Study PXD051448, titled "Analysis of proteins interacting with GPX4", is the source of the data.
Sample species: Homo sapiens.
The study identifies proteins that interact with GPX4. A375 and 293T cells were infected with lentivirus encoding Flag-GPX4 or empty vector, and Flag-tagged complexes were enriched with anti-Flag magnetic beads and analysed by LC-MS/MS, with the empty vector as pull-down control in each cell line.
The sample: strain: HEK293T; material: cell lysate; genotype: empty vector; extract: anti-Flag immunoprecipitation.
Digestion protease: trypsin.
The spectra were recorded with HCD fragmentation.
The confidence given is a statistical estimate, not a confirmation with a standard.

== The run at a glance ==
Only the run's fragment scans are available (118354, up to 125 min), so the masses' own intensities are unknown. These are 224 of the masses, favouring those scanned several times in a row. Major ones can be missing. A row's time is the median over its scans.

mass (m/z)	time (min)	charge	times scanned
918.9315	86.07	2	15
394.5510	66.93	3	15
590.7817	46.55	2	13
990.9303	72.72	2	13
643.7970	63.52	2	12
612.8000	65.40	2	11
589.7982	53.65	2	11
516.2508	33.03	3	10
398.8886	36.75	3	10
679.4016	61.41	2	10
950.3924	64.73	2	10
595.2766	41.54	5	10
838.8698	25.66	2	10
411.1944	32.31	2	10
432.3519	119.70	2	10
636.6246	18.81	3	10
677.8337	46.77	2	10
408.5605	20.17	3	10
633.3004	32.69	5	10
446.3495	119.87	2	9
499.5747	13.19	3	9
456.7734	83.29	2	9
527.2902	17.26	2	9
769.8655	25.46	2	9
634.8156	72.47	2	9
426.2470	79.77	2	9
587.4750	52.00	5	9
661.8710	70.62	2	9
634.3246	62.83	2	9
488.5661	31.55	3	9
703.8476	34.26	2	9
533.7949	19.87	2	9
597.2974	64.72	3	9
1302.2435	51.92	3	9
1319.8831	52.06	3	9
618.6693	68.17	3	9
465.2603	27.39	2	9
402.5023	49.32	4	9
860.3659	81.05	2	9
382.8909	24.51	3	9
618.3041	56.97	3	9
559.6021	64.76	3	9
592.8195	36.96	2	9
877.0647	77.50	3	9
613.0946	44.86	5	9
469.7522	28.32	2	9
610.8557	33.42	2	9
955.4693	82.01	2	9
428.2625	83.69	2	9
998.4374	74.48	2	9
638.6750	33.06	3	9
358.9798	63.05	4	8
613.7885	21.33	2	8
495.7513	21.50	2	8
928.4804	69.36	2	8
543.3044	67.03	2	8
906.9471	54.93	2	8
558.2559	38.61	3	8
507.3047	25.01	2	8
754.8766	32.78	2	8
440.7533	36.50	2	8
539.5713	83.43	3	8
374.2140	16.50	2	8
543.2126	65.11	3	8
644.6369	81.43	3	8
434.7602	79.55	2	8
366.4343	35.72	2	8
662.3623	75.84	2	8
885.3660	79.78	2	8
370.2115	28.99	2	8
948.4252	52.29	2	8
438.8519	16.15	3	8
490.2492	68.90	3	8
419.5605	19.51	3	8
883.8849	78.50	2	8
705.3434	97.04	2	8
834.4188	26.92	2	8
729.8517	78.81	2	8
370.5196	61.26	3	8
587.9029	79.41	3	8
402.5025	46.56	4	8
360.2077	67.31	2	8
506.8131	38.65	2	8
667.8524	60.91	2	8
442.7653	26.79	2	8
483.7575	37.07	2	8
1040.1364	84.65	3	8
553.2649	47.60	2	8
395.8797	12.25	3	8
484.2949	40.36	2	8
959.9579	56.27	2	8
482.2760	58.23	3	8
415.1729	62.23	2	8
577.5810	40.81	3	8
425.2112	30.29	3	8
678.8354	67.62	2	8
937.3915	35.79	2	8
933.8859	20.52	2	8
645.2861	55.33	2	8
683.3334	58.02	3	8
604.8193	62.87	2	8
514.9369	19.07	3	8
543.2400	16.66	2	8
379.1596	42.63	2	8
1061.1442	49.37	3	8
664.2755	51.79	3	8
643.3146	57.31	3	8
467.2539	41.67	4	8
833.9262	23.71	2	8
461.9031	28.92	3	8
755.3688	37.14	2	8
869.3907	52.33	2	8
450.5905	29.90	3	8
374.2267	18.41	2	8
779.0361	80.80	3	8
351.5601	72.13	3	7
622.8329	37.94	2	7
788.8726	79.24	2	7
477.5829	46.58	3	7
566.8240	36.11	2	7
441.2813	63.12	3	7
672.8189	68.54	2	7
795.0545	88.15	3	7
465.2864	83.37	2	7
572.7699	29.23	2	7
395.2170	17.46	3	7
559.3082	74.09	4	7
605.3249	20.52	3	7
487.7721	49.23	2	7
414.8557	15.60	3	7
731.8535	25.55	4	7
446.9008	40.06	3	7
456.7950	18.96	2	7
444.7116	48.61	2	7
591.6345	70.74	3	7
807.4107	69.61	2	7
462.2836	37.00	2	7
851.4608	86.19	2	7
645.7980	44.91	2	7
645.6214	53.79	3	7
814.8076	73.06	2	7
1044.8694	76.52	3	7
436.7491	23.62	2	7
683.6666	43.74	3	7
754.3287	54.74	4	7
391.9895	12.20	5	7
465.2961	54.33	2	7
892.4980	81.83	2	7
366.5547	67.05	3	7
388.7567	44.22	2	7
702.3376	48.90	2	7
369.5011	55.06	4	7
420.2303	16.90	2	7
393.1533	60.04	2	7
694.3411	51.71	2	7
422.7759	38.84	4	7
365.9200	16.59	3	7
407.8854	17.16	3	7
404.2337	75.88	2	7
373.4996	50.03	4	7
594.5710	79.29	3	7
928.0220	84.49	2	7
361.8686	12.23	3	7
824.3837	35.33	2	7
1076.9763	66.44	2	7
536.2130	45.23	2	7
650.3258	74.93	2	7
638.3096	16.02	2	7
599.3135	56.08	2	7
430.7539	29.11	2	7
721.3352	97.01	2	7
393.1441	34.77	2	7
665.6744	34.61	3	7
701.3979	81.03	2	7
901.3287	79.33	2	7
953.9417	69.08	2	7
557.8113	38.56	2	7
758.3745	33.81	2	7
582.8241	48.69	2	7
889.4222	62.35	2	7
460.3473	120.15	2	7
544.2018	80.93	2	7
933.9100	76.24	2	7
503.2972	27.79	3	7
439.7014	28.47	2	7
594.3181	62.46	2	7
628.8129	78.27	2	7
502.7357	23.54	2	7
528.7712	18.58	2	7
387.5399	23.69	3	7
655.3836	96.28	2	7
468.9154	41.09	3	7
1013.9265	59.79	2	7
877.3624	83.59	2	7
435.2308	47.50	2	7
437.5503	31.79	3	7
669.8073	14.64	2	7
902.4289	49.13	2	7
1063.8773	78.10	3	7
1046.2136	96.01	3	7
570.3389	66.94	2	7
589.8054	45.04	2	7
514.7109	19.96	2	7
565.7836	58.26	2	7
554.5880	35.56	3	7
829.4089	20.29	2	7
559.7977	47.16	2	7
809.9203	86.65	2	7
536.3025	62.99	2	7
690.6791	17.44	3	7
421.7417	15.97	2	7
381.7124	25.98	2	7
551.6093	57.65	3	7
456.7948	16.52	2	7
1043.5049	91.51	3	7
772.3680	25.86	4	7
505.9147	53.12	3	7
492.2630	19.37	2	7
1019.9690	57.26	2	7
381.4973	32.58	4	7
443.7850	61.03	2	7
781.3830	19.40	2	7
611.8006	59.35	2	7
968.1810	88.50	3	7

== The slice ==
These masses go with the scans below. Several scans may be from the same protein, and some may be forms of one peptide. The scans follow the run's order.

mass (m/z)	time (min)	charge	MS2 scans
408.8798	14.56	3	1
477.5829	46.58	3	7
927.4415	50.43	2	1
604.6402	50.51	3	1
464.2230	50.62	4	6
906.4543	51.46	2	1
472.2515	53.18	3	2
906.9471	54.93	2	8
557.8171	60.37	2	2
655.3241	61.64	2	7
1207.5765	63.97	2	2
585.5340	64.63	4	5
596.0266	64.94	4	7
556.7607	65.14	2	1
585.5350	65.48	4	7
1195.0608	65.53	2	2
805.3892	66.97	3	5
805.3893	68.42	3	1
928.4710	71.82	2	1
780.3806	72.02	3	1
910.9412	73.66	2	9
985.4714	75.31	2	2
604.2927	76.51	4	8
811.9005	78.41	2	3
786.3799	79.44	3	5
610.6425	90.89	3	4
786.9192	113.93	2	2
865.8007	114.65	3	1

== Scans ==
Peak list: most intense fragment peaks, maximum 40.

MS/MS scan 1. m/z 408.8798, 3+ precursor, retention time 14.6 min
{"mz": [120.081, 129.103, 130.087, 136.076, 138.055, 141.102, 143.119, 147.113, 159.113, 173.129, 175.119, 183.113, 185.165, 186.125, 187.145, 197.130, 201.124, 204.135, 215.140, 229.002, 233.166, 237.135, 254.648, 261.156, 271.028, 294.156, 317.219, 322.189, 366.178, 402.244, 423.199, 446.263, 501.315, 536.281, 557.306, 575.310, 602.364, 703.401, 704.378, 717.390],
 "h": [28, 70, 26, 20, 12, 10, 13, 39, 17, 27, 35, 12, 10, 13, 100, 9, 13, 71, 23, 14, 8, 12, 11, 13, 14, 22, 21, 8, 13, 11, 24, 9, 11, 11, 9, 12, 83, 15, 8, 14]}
Interpreted peaks: y1 +K at 147.113, y2 +G at 204.135, y3 +I at 317.219, y3++ at 159.113, y4 +E at 446.263, y5 +E at 575.310, b2 +[Carbamidomethyl]-VH at 294.156, b3 +E at 423.199, b4 +L at 536.281, y1-NH3 at 130.087, y2-H2O at 186.125, a1 at 129.103
Candidate: [Carbamidomethyl]-VHELNEEIGK
Confidence in the match: favoured
Lower-ranked matches: VH[Carbamidomethyl]ELNEEIGK (outside chance)
The peaks do not settle the modification site.

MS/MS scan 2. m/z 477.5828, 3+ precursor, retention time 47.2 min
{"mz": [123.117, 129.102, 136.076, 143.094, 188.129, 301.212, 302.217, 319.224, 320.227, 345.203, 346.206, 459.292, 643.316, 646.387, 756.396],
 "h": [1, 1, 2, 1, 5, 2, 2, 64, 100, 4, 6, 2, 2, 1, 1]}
Interpreted peaks: y5 at 643.316, y6 +L at 756.396
Candidate: M[Oxidation]LLDSVLTTHER
Confidence in the match: uncertain
Lower-ranked matches: none close

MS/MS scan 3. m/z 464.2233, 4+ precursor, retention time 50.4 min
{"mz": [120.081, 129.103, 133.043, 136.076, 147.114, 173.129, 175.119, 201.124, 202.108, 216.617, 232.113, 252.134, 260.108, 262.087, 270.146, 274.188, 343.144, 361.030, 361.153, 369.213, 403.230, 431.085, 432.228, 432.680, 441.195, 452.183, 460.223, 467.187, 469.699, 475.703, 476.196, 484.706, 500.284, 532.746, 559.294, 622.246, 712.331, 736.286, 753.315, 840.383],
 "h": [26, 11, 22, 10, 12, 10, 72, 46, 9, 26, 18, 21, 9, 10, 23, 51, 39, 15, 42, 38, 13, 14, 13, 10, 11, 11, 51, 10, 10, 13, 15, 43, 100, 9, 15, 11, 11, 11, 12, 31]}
Interpreted peaks: y1 +R at 175.119, y2 +V at 274.188, y3 +E at 403.230, y4 +P at 500.284, y6 +ND[Cation:Al] at 753.315, y8++ +SQ at 484.706, b2 +VT at 201.124, b3 +C[Carbamidomethyl] at 361.153, b4 +V at 460.223, b5 +V at 559.294, y5-NH3 at 622.246, y6-NH3 at 736.286, y7-NH3++ at 432.680, y8-H2O++ at 475.703, y8-NH3++ at 476.196, b3-H2O at 343.144, a2 at 173.129, a4 at 432.228, internal C[Carbamidomethyl]V-CO at 232.113, internal C[Carbamidomethyl]V at 260.108, internal TC[Carbamidomethyl] at 262.087, Imm-C(cam) at 133.043
Candidate: VTC[Carbamidomethyl]VVVDISQNDPEVR plus an aluminium ion in place of three protons (+23.958 Da), site not determined
Confidence in the match: probable
Lower-ranked matches: none close

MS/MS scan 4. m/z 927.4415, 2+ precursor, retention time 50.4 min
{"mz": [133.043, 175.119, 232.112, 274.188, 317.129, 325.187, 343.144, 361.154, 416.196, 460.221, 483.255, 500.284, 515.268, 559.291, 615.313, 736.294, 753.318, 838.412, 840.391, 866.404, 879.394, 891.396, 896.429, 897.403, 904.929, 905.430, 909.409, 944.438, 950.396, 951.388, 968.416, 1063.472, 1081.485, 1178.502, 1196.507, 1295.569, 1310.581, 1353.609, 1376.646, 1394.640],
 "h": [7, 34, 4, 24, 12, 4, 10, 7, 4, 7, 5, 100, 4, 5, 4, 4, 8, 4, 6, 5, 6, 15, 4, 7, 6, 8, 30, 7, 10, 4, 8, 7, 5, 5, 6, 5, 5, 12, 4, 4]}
Interpreted peaks: -
Candidate: no confident match

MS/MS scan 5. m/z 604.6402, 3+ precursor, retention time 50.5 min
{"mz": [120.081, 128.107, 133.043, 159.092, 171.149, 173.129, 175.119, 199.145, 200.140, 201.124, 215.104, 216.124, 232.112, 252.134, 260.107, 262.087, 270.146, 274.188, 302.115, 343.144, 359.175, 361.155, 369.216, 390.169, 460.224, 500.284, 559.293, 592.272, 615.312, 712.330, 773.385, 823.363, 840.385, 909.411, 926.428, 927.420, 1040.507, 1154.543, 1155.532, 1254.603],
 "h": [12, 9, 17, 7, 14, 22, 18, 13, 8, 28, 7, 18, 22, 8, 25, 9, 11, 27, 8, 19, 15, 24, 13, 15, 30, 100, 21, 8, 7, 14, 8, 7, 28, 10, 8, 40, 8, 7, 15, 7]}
Compared with scan 3, the neutral mass is about 41.97 Da lighter. The peaks in common include scan 3's b2, b3, b4, b5, y1, y2 and y4.
Interpreted peaks: y1 +R at 175.119, y2 +V at 274.188, y4 +PE at 500.284, y5 +D at 615.312, y8 +S[Dehydrated]QN at 926.428, y10 +DI at 1154.543, b2 +VT at 201.124, b3 +C[Carbamidomethyl] at 361.155, b4 +V at 460.224, b5 +V at 559.293, b7 +VD at 773.385, y6-NH3 at 712.330, y7-NH3 at 840.385, y8-NH3 at 909.411, b3-H2O at 343.144, a2 at 173.129, internal VV-CO at 171.149, internal VV at 199.145, internal VD at 215.104, internal C[Carbamidomethyl]V-CO at 232.112, internal C[Carbamidomethyl]V at 260.107, internal TC[Carbamidomethyl] at 262.087, internal C[Carbamidomethyl]VV at 359.175, Imm-C(cam) at 133.043
Candidate: VTC[Carbamidomethyl]VVVDIS[Dehydrated]QNDPEVR
Confidence in the match: probable
Lower-ranked matches: none close

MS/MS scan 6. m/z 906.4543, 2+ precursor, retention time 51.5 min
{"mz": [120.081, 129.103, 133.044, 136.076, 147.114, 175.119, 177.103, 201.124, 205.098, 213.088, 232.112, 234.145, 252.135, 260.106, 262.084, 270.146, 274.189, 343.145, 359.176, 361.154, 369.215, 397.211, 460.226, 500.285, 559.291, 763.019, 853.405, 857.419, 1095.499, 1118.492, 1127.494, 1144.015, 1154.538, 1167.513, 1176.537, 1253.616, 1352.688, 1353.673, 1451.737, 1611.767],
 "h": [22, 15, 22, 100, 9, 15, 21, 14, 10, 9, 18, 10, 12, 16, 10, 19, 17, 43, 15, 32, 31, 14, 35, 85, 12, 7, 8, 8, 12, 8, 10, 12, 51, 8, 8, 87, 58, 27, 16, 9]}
The same neutral mass as scan 5, at another charge. Shared peaks include scan 5's b2, b3, b4, b5, y1, y2, y4 and y10.
Interpreted peaks: y1 +R at 175.119, y2 +V at 274.189, y4 +PE at 500.285, y7 +QND at 857.419, y10 +DIS[Dehydrated] at 1154.538, y11 +V at 1253.616, y12 +V at 1352.688, y13 +V at 1451.737, y14 +C[Carbamidomethyl] at 1611.767, b2 +VT at 201.124, b3 +C[Carbamidomethyl] at 361.154, b4 +V at 460.226, b5 +V at 559.291, b3-H2O at 343.145, internal DP at 213.088, internal C[Carbamidomethyl]V-CO at 232.112, internal C[Carbamidomethyl]V at 260.106, internal TC[Carbamidomethyl] at 262.084, internal C[Carbamidomethyl]VV at 359.176, internal VDIS[Dehydrated] at 397.211, Imm-C(cam) at 133.044
Candidate: VTC[Carbamidomethyl]VVVDIS[Dehydrated]QNDPEVR
Confidence in the match: uncertain
Lower-ranked matches: VTC[Carbamidomethyl]VVVD[Dehydrated]ISQNDPEVR (outside chance)
The peaks do not settle the modification site.

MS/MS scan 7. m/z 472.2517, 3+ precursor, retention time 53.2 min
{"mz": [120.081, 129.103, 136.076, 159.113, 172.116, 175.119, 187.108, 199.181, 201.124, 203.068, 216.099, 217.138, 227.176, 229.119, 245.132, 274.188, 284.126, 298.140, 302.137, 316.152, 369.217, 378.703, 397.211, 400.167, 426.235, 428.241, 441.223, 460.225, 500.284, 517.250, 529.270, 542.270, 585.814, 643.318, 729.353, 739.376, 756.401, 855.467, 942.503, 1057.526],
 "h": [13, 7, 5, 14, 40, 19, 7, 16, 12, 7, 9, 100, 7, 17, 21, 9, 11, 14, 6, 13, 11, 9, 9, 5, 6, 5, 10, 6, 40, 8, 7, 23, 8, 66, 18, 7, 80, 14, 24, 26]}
Interpreted peaks: y1 +R at 175.119, y3 +HE at 441.223, y4 +T at 542.270, y5 +T at 643.318, y6 +L at 756.401, y6++ at 378.703, y7 +V at 855.467, y7++ at 428.241, y8 +S at 942.503, y9 +D at 1057.526, y9++ at 529.270, y10++ +L at 585.814, b2 +ML at 245.132, y6-NH3 at 739.376, a2 at 217.138, internal SV-CO at 159.113, internal SV at 187.108, internal LL-CO at 199.181, internal LD-CO at 201.124, internal DS at 203.068, internal LL at 227.176, internal LD at 229.119, internal DSV-H2O at 284.126, internal LDS-H2O at 298.140, internal DSV at 302.137, internal LDS at 316.152
Candidate: MLLDSVLTTHER
Confidence in the match: secure
Lower-ranked matches: none close

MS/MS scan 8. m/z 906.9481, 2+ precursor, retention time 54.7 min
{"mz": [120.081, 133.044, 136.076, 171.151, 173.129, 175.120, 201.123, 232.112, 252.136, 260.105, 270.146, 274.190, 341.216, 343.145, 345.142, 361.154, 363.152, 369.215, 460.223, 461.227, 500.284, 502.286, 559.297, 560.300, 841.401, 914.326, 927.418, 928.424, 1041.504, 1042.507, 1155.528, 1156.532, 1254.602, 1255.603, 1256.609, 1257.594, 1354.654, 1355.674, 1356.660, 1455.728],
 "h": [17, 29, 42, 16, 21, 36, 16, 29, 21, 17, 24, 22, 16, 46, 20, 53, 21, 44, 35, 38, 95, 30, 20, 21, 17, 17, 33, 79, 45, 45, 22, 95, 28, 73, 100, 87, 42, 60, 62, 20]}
Interpreted peaks: y1 +R at 175.120, y2 +V at 274.190, y4 +PE at 500.284, y8 at 927.418, y10 +DI at 1155.528, y11 +V at 1254.602, b2 +VT at 201.123, b3 +C[Carbamidomethyl] at 361.154, b4 +V at 460.223, b5 +V at 559.297, b3-H2O at 343.145, a2 at 173.129, Imm-C(cam) at 133.044
Candidate: VTC[Carbamidomethyl]VVVDISQN[Ammonia-loss]DPEVR
Confidence in the match: uncertain
Lower-ranked matches: VTC[Carbamidomethyl]VVVDISQ[Ammonia-loss]NDPEVR (outside chance)
The peaks do not settle the modification site.

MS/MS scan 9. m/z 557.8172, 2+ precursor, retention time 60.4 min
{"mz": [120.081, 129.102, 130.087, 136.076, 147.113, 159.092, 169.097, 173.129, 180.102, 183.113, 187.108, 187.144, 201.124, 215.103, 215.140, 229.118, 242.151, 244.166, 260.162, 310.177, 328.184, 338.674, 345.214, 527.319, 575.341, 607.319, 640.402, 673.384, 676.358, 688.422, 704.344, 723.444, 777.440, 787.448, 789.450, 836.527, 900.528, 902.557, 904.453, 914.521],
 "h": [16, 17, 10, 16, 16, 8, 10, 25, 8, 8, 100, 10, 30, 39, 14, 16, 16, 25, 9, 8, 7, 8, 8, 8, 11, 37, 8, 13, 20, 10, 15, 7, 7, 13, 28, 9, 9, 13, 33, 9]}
Interpreted peaks: y1 +K at 147.113, y2 +P at 244.166, y3 +T at 345.214, y5 +S[Dehydrated]L at 527.319, y6 +I at 640.402, y8 +LM[Oxidation] at 900.528, b2 +DV at 215.103, b3 +L at 328.184, y1-H2O at 129.102, y1-NH3 at 130.087, y7-CH4SO at 723.444, y8-CH4SO at 836.527, b3-H2O at 310.177, a2 at 187.108
Candidate: DVLM[Oxidation]IS[Dehydrated]LTPK
Confidence in the match: probable
Lower-ranked matches: none close

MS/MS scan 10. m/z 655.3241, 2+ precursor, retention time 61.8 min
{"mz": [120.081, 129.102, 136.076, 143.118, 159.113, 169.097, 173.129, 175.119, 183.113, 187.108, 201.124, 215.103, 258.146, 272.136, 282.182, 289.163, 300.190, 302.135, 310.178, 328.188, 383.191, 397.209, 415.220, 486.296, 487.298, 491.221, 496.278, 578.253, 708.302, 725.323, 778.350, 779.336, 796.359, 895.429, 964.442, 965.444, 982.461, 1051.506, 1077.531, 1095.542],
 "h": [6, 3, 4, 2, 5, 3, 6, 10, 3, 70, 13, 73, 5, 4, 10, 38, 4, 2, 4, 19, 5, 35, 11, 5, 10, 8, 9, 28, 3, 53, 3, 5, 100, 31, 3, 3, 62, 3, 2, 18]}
Interpreted peaks: y1 +R at 175.119, y2 +N at 289.163, y4 +SD at 491.221, y5 +S at 578.253, y6 +F at 725.323, y7 +A at 796.359, y8 +V at 895.429, y9 +S at 982.461, y10 +L at 1095.542, b2 +DV at 215.103, b3 +L at 328.188, b4 +S at 415.220, y2-NH3 at 272.136, y6-NH3 at 708.302, y7-H2O at 778.350, y7-NH3 at 779.336, y9-H2O at 964.442, y10-H2O at 1077.531, b3-H2O at 310.178, b4-H2O at 397.209, b5-H2O at 496.278, a2 at 187.108, a3 at 300.190, internal LS-CO at 173.129, internal LS-H2O at 183.113, internal LS at 201.124, internal SVA at 258.146, Imm-F at 120.081, y9-H2O isotope at 965.444
Candidate: DVLSVAFSSDNR
Confidence in the match: secure
Lower-ranked matches: none close

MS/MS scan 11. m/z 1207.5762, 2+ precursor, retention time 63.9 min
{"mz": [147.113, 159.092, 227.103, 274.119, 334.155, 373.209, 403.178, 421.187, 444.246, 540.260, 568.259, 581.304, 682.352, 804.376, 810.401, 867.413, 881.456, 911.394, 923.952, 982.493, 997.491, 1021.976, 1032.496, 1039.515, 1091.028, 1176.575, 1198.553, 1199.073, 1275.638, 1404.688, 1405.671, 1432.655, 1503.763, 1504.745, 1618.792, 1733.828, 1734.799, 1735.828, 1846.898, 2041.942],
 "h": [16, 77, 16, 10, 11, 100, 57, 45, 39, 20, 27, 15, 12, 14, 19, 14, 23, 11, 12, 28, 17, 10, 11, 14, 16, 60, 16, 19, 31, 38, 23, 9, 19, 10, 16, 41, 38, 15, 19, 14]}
Interpreted peaks: y1 +K at 147.113, y3 +PE at 373.209, y4 +A at 444.246, y5 +H at 581.304, y6 +T at 682.352, y8 +AQ at 881.456, y9 +T at 982.493, y10 +H[Carbamidomethyl] at 1176.575, y11 +V at 1275.638, y12 +E at 1404.688, y13 +V at 1503.763, y14 +D at 1618.792, y15 +D at 1733.828, y15++ at 867.413, y16 +I at 1846.898, y16++ at 923.952, y17++ +F at 997.491, b3 +FSW at 421.187, b4 +F at 568.259, b7 +IDD at 911.394, b11 at 1432.655, b17 at 2041.942, b3-H2O at 403.178, a4 at 540.260, precursor-NH3++ at 1199.073, internal PE at 227.103, internal SW at 274.119, internal WF at 334.155, Imm-W at 159.092
Candidate: FSWFIDDVEVH[Carbamidomethyl]TAQTHAPEK
Confidence in the match: probable
Lower-ranked matches: none close

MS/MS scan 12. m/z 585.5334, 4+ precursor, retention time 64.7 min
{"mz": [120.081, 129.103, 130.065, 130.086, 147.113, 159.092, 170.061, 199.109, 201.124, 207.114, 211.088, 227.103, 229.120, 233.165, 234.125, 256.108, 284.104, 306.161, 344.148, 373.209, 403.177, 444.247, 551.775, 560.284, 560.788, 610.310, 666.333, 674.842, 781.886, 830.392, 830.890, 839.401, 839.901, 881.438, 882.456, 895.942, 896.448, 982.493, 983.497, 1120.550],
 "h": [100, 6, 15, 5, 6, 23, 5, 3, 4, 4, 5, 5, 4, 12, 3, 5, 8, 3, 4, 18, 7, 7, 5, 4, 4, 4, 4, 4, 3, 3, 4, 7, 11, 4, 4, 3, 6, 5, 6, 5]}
Interpreted peaks: y1 +K at 147.113, y3 +PE at 373.209, y4 +A at 444.247, y8 at 881.438, y9 +T at 982.493, y10++ +H at 560.284, b3 +FS[Dehydrated]W at 403.177, y1-H2O at 129.103, y1-NH3 at 130.086, y10-NH3++ at 551.775, y15-NH3++ at 830.392, internal PE-CO at 199.109, internal ID-CO at 201.124, internal PE at 227.103, internal ID at 229.120, internal S[Dehydrated]W at 256.108, internal IDD at 344.148, Imm-F at 120.081, Imm-W at 159.092, y10++ isotope at 560.788, y15-NH3++ isotope at 830.890, y9 isotope at 983.497
Candidate: FS[Dehydrated]WFIDDVEVHTAQTHAPEK
Confidence in the match: outside chance
Lower-ranked matches: FSWFID[Dehydrated]DVEVHTAQTHAPEK (outside chance); FSWFIDD[Dehydrated]VEVHTAQTHAPEK (outside chance)
The peaks do not settle the modification site.

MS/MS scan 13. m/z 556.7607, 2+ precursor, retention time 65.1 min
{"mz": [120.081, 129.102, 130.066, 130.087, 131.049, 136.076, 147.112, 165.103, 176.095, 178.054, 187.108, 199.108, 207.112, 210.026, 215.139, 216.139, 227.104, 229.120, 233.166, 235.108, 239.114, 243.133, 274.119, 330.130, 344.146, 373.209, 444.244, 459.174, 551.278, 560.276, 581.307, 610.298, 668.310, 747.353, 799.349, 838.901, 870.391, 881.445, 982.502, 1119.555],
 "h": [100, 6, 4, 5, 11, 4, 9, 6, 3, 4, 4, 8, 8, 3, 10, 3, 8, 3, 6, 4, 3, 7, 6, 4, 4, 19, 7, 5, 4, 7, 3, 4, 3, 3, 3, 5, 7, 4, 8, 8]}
Interpreted peaks: y1 +K at 147.112, y6 at 668.310, y7 +M at 799.349, y8 +A at 870.391, b2 +LE at 243.133, y1-H2O at 129.102, y1-NH3 at 130.087, a2 at 215.139, Imm-F at 120.081
Candidate: LEAMCFDGVK
Confidence in the match: favoured
Lower-ranked matches: none close

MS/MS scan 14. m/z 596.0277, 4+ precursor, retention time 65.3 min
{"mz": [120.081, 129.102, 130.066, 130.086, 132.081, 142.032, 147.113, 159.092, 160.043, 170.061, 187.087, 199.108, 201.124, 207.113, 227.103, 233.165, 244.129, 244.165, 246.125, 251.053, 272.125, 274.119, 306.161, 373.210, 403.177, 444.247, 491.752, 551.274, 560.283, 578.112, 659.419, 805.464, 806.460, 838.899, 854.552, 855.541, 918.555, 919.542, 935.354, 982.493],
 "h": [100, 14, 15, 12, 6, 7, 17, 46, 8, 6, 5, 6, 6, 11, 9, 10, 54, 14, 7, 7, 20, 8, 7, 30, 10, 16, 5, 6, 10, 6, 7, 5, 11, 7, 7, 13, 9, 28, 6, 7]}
Interpreted peaks: y1 +K at 147.113, y3 +PE at 373.210, y4 +A at 444.247, y9 at 982.493, y9++ at 491.752, y10++ +H at 560.283, b7 at 935.354, y1-H2O at 129.102, y1-NH3 at 130.086, y10-H2O++ at 551.274, b3-H2O at 403.177, a2 at 207.113, internal PE-CO at 199.108, internal PE at 227.103, internal SW-CO at 246.125, internal SW at 274.119, Imm-F at 120.081, Imm-W at 159.092
Candidate: FSWFIDDVEVHTAQTHAPEK with an aluminium ion in place of three protons (+23.958 Da) (unlocalised)
Confidence in the match: uncertain
Lower-ranked matches: none close

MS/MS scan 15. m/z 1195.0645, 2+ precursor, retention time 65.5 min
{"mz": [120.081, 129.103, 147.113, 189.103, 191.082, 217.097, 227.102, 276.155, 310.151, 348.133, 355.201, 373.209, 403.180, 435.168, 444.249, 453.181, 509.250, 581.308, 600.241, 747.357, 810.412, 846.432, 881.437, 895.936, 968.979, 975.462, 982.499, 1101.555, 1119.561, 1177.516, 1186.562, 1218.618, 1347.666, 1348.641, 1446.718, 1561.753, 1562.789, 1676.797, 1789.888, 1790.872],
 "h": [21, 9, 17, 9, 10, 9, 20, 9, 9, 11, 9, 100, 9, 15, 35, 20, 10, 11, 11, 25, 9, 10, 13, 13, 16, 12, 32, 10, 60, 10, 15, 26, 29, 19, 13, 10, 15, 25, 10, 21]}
Against scan 11, this peptide measures about 25.02 Da lighter. The peaks in common include scan 11's y1, y3, y4, y5, y8 and y9.
Interpreted peaks: y1 +K at 147.113, y2 +E at 276.155, y3 +P at 373.209, y4 +A at 444.249, y5 +H at 581.308, y7 +QT at 810.412, y8 +A at 881.437, y9 +T at 982.499, y10 +H at 1119.561, y11 +V at 1218.618, y12 +E at 1347.666, y13 +V at 1446.718, y14 +D at 1561.753, y15 +D at 1676.797, y16 +I at 1789.888, y17++ +F at 968.979, b3 +FSW[Dioxidation] at 453.181, b4 +F at 600.241, y1-H2O at 129.103, y3-H2O at 355.201, y10-H2O at 1101.555, b2-H2O at 217.097, b3-H2O at 435.168, precursor-NH3++ at 1186.562, internal PE at 227.102, internal HTA at 310.151, Imm-F at 120.081
Candidate: FSW[Dioxidation]FIDDVEVHTAQTHAPEK
Confidence in the match: probable
Lower-ranked matches: none close

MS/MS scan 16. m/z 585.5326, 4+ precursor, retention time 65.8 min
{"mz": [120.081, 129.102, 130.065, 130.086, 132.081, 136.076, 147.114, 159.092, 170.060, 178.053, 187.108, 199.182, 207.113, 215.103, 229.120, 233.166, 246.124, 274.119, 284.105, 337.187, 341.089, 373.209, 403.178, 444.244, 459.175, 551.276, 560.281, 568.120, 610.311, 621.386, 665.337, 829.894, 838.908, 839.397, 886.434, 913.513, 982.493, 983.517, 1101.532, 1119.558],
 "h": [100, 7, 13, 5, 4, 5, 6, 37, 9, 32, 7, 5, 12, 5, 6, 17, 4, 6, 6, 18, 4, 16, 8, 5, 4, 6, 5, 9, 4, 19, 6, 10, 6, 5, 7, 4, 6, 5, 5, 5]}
Interpreted peaks: -
Candidate: no confident match

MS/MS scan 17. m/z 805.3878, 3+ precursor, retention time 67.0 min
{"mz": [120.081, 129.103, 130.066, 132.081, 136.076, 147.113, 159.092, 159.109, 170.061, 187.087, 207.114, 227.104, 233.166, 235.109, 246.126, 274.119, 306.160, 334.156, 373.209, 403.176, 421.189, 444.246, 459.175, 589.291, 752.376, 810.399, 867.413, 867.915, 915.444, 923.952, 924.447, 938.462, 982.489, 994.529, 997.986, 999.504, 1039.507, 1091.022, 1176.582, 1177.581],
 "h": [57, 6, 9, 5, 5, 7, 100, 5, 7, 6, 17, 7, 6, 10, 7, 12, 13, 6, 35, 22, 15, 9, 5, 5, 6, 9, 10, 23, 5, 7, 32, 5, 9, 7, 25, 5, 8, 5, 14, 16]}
Interpreted peaks: -
Candidate: none found

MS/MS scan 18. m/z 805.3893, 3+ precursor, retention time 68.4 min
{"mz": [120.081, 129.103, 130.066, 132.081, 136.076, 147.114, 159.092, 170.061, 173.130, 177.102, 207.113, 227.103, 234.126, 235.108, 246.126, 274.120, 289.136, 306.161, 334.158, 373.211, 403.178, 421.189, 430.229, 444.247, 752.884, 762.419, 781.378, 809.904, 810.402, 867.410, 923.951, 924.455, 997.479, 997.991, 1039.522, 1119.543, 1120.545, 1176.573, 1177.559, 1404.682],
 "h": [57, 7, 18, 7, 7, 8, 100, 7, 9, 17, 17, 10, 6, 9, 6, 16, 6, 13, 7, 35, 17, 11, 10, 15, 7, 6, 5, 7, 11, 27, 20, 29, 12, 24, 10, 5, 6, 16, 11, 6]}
The same neutral mass as scan 11, in a different charge state, but 5 min later. A modification may sit on another residue here, which would move the fragments between the two sites. Shared peaks include that scan's y1, y3, y4, y10, y12, y15++, y16++ and y17++.
Interpreted peaks: y1 +K at 147.114, y3 +PE at 373.211, y4 +A at 444.247, y9 at 1039.522, y10 +H at 1176.573, y12 +EV at 1404.682, y14++ +DV at 809.904, y15++ +D at 867.410, y16++ +I at 923.951, y17++ +F at 997.479, b2 +FS at 235.108, b3 +W at 421.189, y1-H2O at 129.103, y2-NH3++ at 130.066, b3-H2O at 403.178, a2 at 207.113, internal PE at 227.103, internal SW-CO at 246.126, internal SW at 274.120, internal WF-CO at 306.161, internal WF at 334.158, Imm-F at 120.081, Imm-W at 159.092, y14++ isotope at 810.402, y16++ isotope at 924.455
Candidate: FSWFIDDVEVHTAQTH[Carbamidomethyl]APEK
Confidence in the match: uncertain
Lower-ranked matches: FSWFIDDVEVH[Carbamidomethyl]TAQTHAPEK (outside chance)
The peaks do not settle the modification site.

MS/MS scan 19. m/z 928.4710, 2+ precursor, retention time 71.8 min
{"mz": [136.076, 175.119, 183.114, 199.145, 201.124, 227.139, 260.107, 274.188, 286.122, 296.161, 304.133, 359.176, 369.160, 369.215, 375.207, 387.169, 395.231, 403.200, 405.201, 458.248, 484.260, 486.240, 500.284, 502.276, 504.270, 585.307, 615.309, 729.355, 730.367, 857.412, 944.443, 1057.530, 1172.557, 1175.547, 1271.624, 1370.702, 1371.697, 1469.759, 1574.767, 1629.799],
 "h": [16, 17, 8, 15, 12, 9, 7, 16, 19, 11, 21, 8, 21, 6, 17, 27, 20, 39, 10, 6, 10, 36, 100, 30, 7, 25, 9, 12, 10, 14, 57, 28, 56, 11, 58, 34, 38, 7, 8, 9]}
Compared with scan 3, the neutral mass is about 2.06 Da heavier. The peaks in common include scan 3's y1, y2 and y4.
Interpreted peaks: y1 +R at 175.119, y2 +V at 274.188, y4 +PE at 500.284, y5 +D at 615.309, y6 +N at 729.355, y7 +Q at 857.412, y8 +S at 944.443, y9 +I at 1057.530, y10 +D at 1172.557, y11 +V at 1271.624, y12 +V at 1370.702, y13 +V at 1469.759, y14 +C[Carbamidomethyl] at 1629.799, b2 +[Delta:H(2)C(2)]-VT at 227.139, b3 +C[Carbamidomethyl] at 387.169, b4 +V at 486.240, b5 +V at 585.307, b3-H2O at 369.160, a2 at 199.145, a3 at 359.176, internal IS-H2O at 183.114, internal IS at 201.124, internal C[Carbamidomethyl]V at 260.107, y12 isotope at 1371.697
Candidate: [Delta:H(2)C(2)]-VTC[Carbamidomethyl]VVVDISQNDPEVR
Confidence in the match: probable
Lower-ranked matches: none close

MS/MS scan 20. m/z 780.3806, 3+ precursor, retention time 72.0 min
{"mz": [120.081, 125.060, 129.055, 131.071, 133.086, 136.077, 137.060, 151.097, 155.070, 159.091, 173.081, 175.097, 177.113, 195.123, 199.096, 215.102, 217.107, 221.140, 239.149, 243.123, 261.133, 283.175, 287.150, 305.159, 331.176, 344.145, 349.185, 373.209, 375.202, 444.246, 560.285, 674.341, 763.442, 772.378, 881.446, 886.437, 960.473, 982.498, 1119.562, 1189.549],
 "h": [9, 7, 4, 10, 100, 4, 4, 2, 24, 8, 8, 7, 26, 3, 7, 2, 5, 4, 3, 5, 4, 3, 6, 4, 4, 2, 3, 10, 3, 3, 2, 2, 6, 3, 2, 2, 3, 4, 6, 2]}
Interpreted peaks: y3 +PEK at 373.209, y4 +A at 444.246, y8 at 881.446, y9 +T at 982.498, y10 +H at 1119.562, y10++ at 560.285, y12++ +EV at 674.341, y14++ +D[Dehydrated]V at 772.378, y16++ +ID at 886.437, Imm-F at 120.081, Imm-W at 159.091
Candidate: FSWFIDD[Dehydrated]VEVHTAQTHAPEK
Confidence in the match: outside chance
Lower-ranked matches: none close

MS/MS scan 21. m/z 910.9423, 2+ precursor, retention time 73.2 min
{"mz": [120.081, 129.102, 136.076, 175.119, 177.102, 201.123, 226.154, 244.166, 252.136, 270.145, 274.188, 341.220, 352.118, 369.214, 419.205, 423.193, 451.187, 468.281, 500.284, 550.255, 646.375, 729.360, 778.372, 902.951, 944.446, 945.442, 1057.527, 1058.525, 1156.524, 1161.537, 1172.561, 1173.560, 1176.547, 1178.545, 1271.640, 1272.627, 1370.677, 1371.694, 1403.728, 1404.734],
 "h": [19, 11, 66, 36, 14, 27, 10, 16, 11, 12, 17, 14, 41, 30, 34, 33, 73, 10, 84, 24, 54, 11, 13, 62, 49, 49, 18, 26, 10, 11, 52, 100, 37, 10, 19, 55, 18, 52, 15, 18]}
Compared with scan 5, the neutral mass is about 8.97 Da heavier. Recurring here: that scan's b2, y1, y2 and y4.
Interpreted peaks: y1 +R at 175.119, y2 +V at 274.188, y4 +PE at 500.284, y6 +ND at 729.360, y8 +SQ at 944.446, y9 +I at 1057.527, y10 +D at 1172.561, y11 +V at 1271.640, b2 +VT at 201.123, b3 +C[Trioxidation] at 352.118, b4 +V at 451.187, b5 +V at 550.255, a4 at 423.193, y8 isotope at 945.442
Candidate: VTC[Trioxidation]VVVDISQNDPEVR
Confidence in the match: probable
Lower-ranked matches: none close

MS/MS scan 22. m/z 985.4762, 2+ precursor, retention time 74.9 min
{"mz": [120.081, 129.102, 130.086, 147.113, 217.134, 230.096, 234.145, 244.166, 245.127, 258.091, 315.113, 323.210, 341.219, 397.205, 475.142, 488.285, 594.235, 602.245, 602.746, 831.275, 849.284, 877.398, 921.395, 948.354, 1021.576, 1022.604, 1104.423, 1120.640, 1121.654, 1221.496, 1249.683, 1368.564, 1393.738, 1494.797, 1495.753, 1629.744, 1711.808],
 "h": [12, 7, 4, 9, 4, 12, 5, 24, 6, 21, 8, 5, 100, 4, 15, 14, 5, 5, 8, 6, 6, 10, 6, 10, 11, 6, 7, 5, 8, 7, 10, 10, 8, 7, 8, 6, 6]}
Interpreted peaks: y1 +K at 147.113, y2 +P at 244.166, y3 +P at 341.219, y4 +F at 488.285, b14 at 1629.744, y1-H2O at 129.102, y1-NH3 at 130.086, y3-H2O at 323.210, internal FP-CO at 217.134, internal FP at 245.127, Imm-F at 120.081
Candidate: FESVSADQMTLSWFPPK
Confidence in the match: probable
Lower-ranked matches: none close

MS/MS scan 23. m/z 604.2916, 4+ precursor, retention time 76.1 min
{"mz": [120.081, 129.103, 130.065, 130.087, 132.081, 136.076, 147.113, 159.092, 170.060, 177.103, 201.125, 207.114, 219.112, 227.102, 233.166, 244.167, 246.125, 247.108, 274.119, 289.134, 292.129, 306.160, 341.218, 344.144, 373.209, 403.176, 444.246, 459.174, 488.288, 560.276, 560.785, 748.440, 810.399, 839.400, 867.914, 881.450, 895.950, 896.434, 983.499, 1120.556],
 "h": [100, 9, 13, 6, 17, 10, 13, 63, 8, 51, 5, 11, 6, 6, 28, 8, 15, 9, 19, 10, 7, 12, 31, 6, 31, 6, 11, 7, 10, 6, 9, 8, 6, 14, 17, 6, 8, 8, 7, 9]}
Interpreted peaks: y1 +K at 147.113, y3 +PE at 373.209, y4 +A at 444.246, y8 at 881.450, y10++ +HT at 560.276, b2 +[Carbamidomethyl]-FS at 292.129, y1-H2O at 129.103, y1-NH3 at 130.087, b2-H2O at 274.119, a1 at 177.103, internal PE at 227.102, internal IDD at 344.144, internal DDVE at 459.174, Imm-F at 120.081, Imm-W at 159.092
Candidate: [Carbamidomethyl]-FSWFIDDVEVHTAQTHAPEK
Confidence in the match: uncertain
Lower-ranked matches: none close

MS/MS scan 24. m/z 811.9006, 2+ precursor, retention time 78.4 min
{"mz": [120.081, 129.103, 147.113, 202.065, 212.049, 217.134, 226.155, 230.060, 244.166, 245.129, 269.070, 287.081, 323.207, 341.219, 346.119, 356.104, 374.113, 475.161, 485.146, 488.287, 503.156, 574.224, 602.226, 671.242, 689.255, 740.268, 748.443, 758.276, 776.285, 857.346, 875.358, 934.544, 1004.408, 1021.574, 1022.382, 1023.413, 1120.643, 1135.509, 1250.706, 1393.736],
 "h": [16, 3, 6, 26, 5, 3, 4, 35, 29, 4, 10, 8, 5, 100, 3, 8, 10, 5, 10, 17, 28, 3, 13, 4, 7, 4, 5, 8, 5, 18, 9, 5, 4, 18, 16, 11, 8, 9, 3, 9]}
Against scan 22, this peptide measures about 347.15 Da lighter. Recurring here: that scan's y1, y2, y3 and y4.
Interpreted peaks: y1 +K at 147.113, y2 +P at 244.166, y3 +P at 341.219, y4 +F at 488.287, b10 at 1135.509, y1-H2O at 129.103, y2-H2O at 226.155, y3-H2O at 323.207, Imm-F at 120.081
Candidate: VSADQM[Oxidation]TLSWFPPK
Confidence in the match: favoured
Lower-ranked matches: VSADQMTLSW[Oxidation]FPPK (outside chance)
The peaks do not settle the modification site.

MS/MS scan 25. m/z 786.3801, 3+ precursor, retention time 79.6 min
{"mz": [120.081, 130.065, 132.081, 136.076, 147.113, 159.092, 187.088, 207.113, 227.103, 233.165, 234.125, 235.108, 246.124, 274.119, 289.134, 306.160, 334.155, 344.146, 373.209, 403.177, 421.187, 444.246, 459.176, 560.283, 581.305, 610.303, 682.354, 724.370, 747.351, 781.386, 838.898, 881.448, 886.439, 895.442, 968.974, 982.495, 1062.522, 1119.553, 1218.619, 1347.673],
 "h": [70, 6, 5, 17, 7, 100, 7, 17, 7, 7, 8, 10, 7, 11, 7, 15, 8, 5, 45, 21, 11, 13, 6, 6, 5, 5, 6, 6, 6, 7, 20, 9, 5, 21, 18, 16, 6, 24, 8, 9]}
Compared with scan 11, the neutral mass is about 57.02 Da lighter. The peaks in common include that scan's b3, y1, y3, y4, y5, y6, y8 and y9. Shifted by that mass, divided by the ion's charge: that scan's y10 to 1119.553, y11 to 1218.619, y12 to 1347.673, y15++ to 838.898, y16++ to 895.442.
Interpreted peaks: y1 +K at 147.113, y3 +PE at 373.209, y4 +A at 444.246, y5 +H at 581.305, y6 +T at 682.354, y8 +AQ at 881.448, y9 +T at 982.495, y10 +H at 1119.553, y10++ at 560.283, y11 +V at 1218.619, y12 +E at 1347.673, y14++ +DV at 781.386, y15++ +D at 838.898, y16++ +I at 895.442, y17++ +F at 968.974, b2 +FS at 235.108, b3 +W at 421.187, y16-H2O++ at 886.439, b3-H2O at 403.177, a2 at 207.113, internal PE at 227.103, internal SW-CO at 246.124, internal SW at 274.119, internal WF-CO at 306.160, internal WF at 334.155, internal IDD at 344.146, internal DDVE at 459.176, Imm-F at 120.081, Imm-W at 159.092
Candidate: FSWFIDDVEVHTAQTHAPEK
Confidence in the match: secure
Lower-ranked matches: none close

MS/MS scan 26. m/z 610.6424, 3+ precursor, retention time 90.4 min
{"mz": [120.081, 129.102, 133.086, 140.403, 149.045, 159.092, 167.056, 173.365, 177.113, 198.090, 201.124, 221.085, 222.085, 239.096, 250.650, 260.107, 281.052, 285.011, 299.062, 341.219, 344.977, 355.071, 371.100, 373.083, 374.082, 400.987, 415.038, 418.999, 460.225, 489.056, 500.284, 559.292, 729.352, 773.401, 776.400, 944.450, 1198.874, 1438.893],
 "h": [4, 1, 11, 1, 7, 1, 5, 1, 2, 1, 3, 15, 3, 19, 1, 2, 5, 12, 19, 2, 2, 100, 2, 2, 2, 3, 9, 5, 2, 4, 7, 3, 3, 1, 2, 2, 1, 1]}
Compared with scan 21, the neutral mass is about 9.04 Da heavier. Recurring here: that scan's b2, y4, y6 and y8. Shifted by that mass: scan 21's b4 to 460.225, b5 to 559.292.
Interpreted peaks: y4 at 500.284, y4++ at 250.650, y6 +ND at 729.352, y8 +SQ at 944.450, b2 +VT at 201.124, b4 +C[Carbamidomethyl]V at 460.225, b5 +V at 559.292, b7 +VD at 773.401
Candidate: VTC[Carbamidomethyl]VVVDISQNDPEVR
Confidence in the match: probable
Lower-ranked matches: none close

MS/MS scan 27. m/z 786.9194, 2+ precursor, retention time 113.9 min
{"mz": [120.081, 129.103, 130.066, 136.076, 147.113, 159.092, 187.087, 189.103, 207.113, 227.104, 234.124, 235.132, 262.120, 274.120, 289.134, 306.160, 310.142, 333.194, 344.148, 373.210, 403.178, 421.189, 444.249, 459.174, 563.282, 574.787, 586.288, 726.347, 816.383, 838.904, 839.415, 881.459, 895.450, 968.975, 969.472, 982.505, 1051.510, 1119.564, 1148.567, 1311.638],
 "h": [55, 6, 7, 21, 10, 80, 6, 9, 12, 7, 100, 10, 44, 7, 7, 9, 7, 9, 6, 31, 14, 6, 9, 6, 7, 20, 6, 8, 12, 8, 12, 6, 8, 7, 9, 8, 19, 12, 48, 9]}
Interpreted peaks: y1 +K at 147.113, y3 +PE at 373.210, y1-H2O at 129.103, y7-NH3 at 839.415
Candidate: KPEAPPPKEPEPEK
Confidence in the match: uncertain
Lower-ranked matches: none close

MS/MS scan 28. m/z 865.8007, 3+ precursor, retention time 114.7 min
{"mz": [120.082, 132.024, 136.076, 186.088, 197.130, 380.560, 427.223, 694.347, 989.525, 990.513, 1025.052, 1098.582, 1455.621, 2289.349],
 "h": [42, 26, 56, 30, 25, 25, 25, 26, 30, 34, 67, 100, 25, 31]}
Interpreted peaks: y17++ at 989.525, y19++ +FA at 1098.582, b2 +GQ at 186.088, b18++ at 1025.052, Imm-F at 120.082, Imm-Y at 136.076
Candidate: GQTLFAGYTDNLVRVWQVTIGTR
Confidence in the match: uncertain
Lower-ranked matches: none close

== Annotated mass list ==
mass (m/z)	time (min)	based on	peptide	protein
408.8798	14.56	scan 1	[Carbamidomethyl]-VHELNEEIGK (uncertain)	LUC7L2 (or a close relative), if the peptide is right
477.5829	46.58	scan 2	M[Oxidation]LLDSVLTTHER (uncertain)	MRPL48, if the peptide is right
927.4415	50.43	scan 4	unlabelled	-
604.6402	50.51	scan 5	VTC[Carbamidomethyl]VVVDIS[Dehydrated]QNDPEVR	-
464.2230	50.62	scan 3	VTC[Carbamidomethyl]VVVDISQNDPEVR with an aluminium ion in place of three protons (+23.958 Da) (unlocalised)	-
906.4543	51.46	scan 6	VTC[Carbamidomethyl]VVVDIS[Dehydrated]QNDPEVR (site uncertain)	-
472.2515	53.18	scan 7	MLLDSVLTTHER	MRPL48
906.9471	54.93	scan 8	VTC[Carbamidomethyl]VVVDISQN[Ammonia-loss]DPEVR (only a guess)	-
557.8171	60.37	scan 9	DVLM[Oxidation]IS[Dehydrated]LTPK	-
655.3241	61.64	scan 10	DVLSVAFSSDNR	RACK1
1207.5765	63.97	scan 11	FSWFIDDVEVH[Carbamidomethyl]TAQTHAPEK	-
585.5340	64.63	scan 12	FS[Dehydrated]WFIDDVEVHTAQTHAPEK (only a guess)	-
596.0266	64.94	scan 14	FSWFIDDVEVHTAQTHAPEK + an aluminium ion in place of three protons (+23.958 Da) (site open) (only a guess)	-
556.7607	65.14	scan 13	LEAMCFDGVK (uncertain)	EIF1AX, if the peptide is right
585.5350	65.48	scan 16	unlabelled	-
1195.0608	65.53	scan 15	FSW[Dioxidation]FIDDVEVHTAQTHAPEK	-
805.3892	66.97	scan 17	unlabelled	-
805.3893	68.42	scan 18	FSWFIDDVEVHTAQTH[Carbamidomethyl]APEK (uncertain)	-
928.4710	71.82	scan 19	[Delta:H(2)C(2)]-VTC[Carbamidomethyl]VVVDISQNDPEVR	-
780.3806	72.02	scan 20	FSWFIDD[Dehydrated]VEVHTAQTHAPEK (only a guess)	-
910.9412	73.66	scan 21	VTC[Trioxidation]VVVDISQNDPEVR	-
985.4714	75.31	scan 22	FESVSADQMTLSWFPPK	TTN
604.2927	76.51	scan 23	[Carbamidomethyl]-FSWFIDDVEVHTAQTHAPEK (only a guess)	-
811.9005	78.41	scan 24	VSADQM[Oxidation]TLSWFPPK (site uncertain)	TTN
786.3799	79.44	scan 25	FSWFIDDVEVHTAQTHAPEK	-
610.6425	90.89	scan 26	VTC[Carbamidomethyl]VVVDISQNDPEVR	-
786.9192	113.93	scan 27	KPEAPPPKEPEPEK (only a guess)	TTN, if the peptide is right
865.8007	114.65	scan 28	GQTLFAGYTDNLVRVWQVTIGTR (uncertain)	RACK1, if the peptide is right

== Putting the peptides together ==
- Scans 22 and 24: 2 peptides of Titin (TTN, Q8WZ42). These scans cover residues 17153-17169 of its 34350 residues. Scan 27 may belong here too.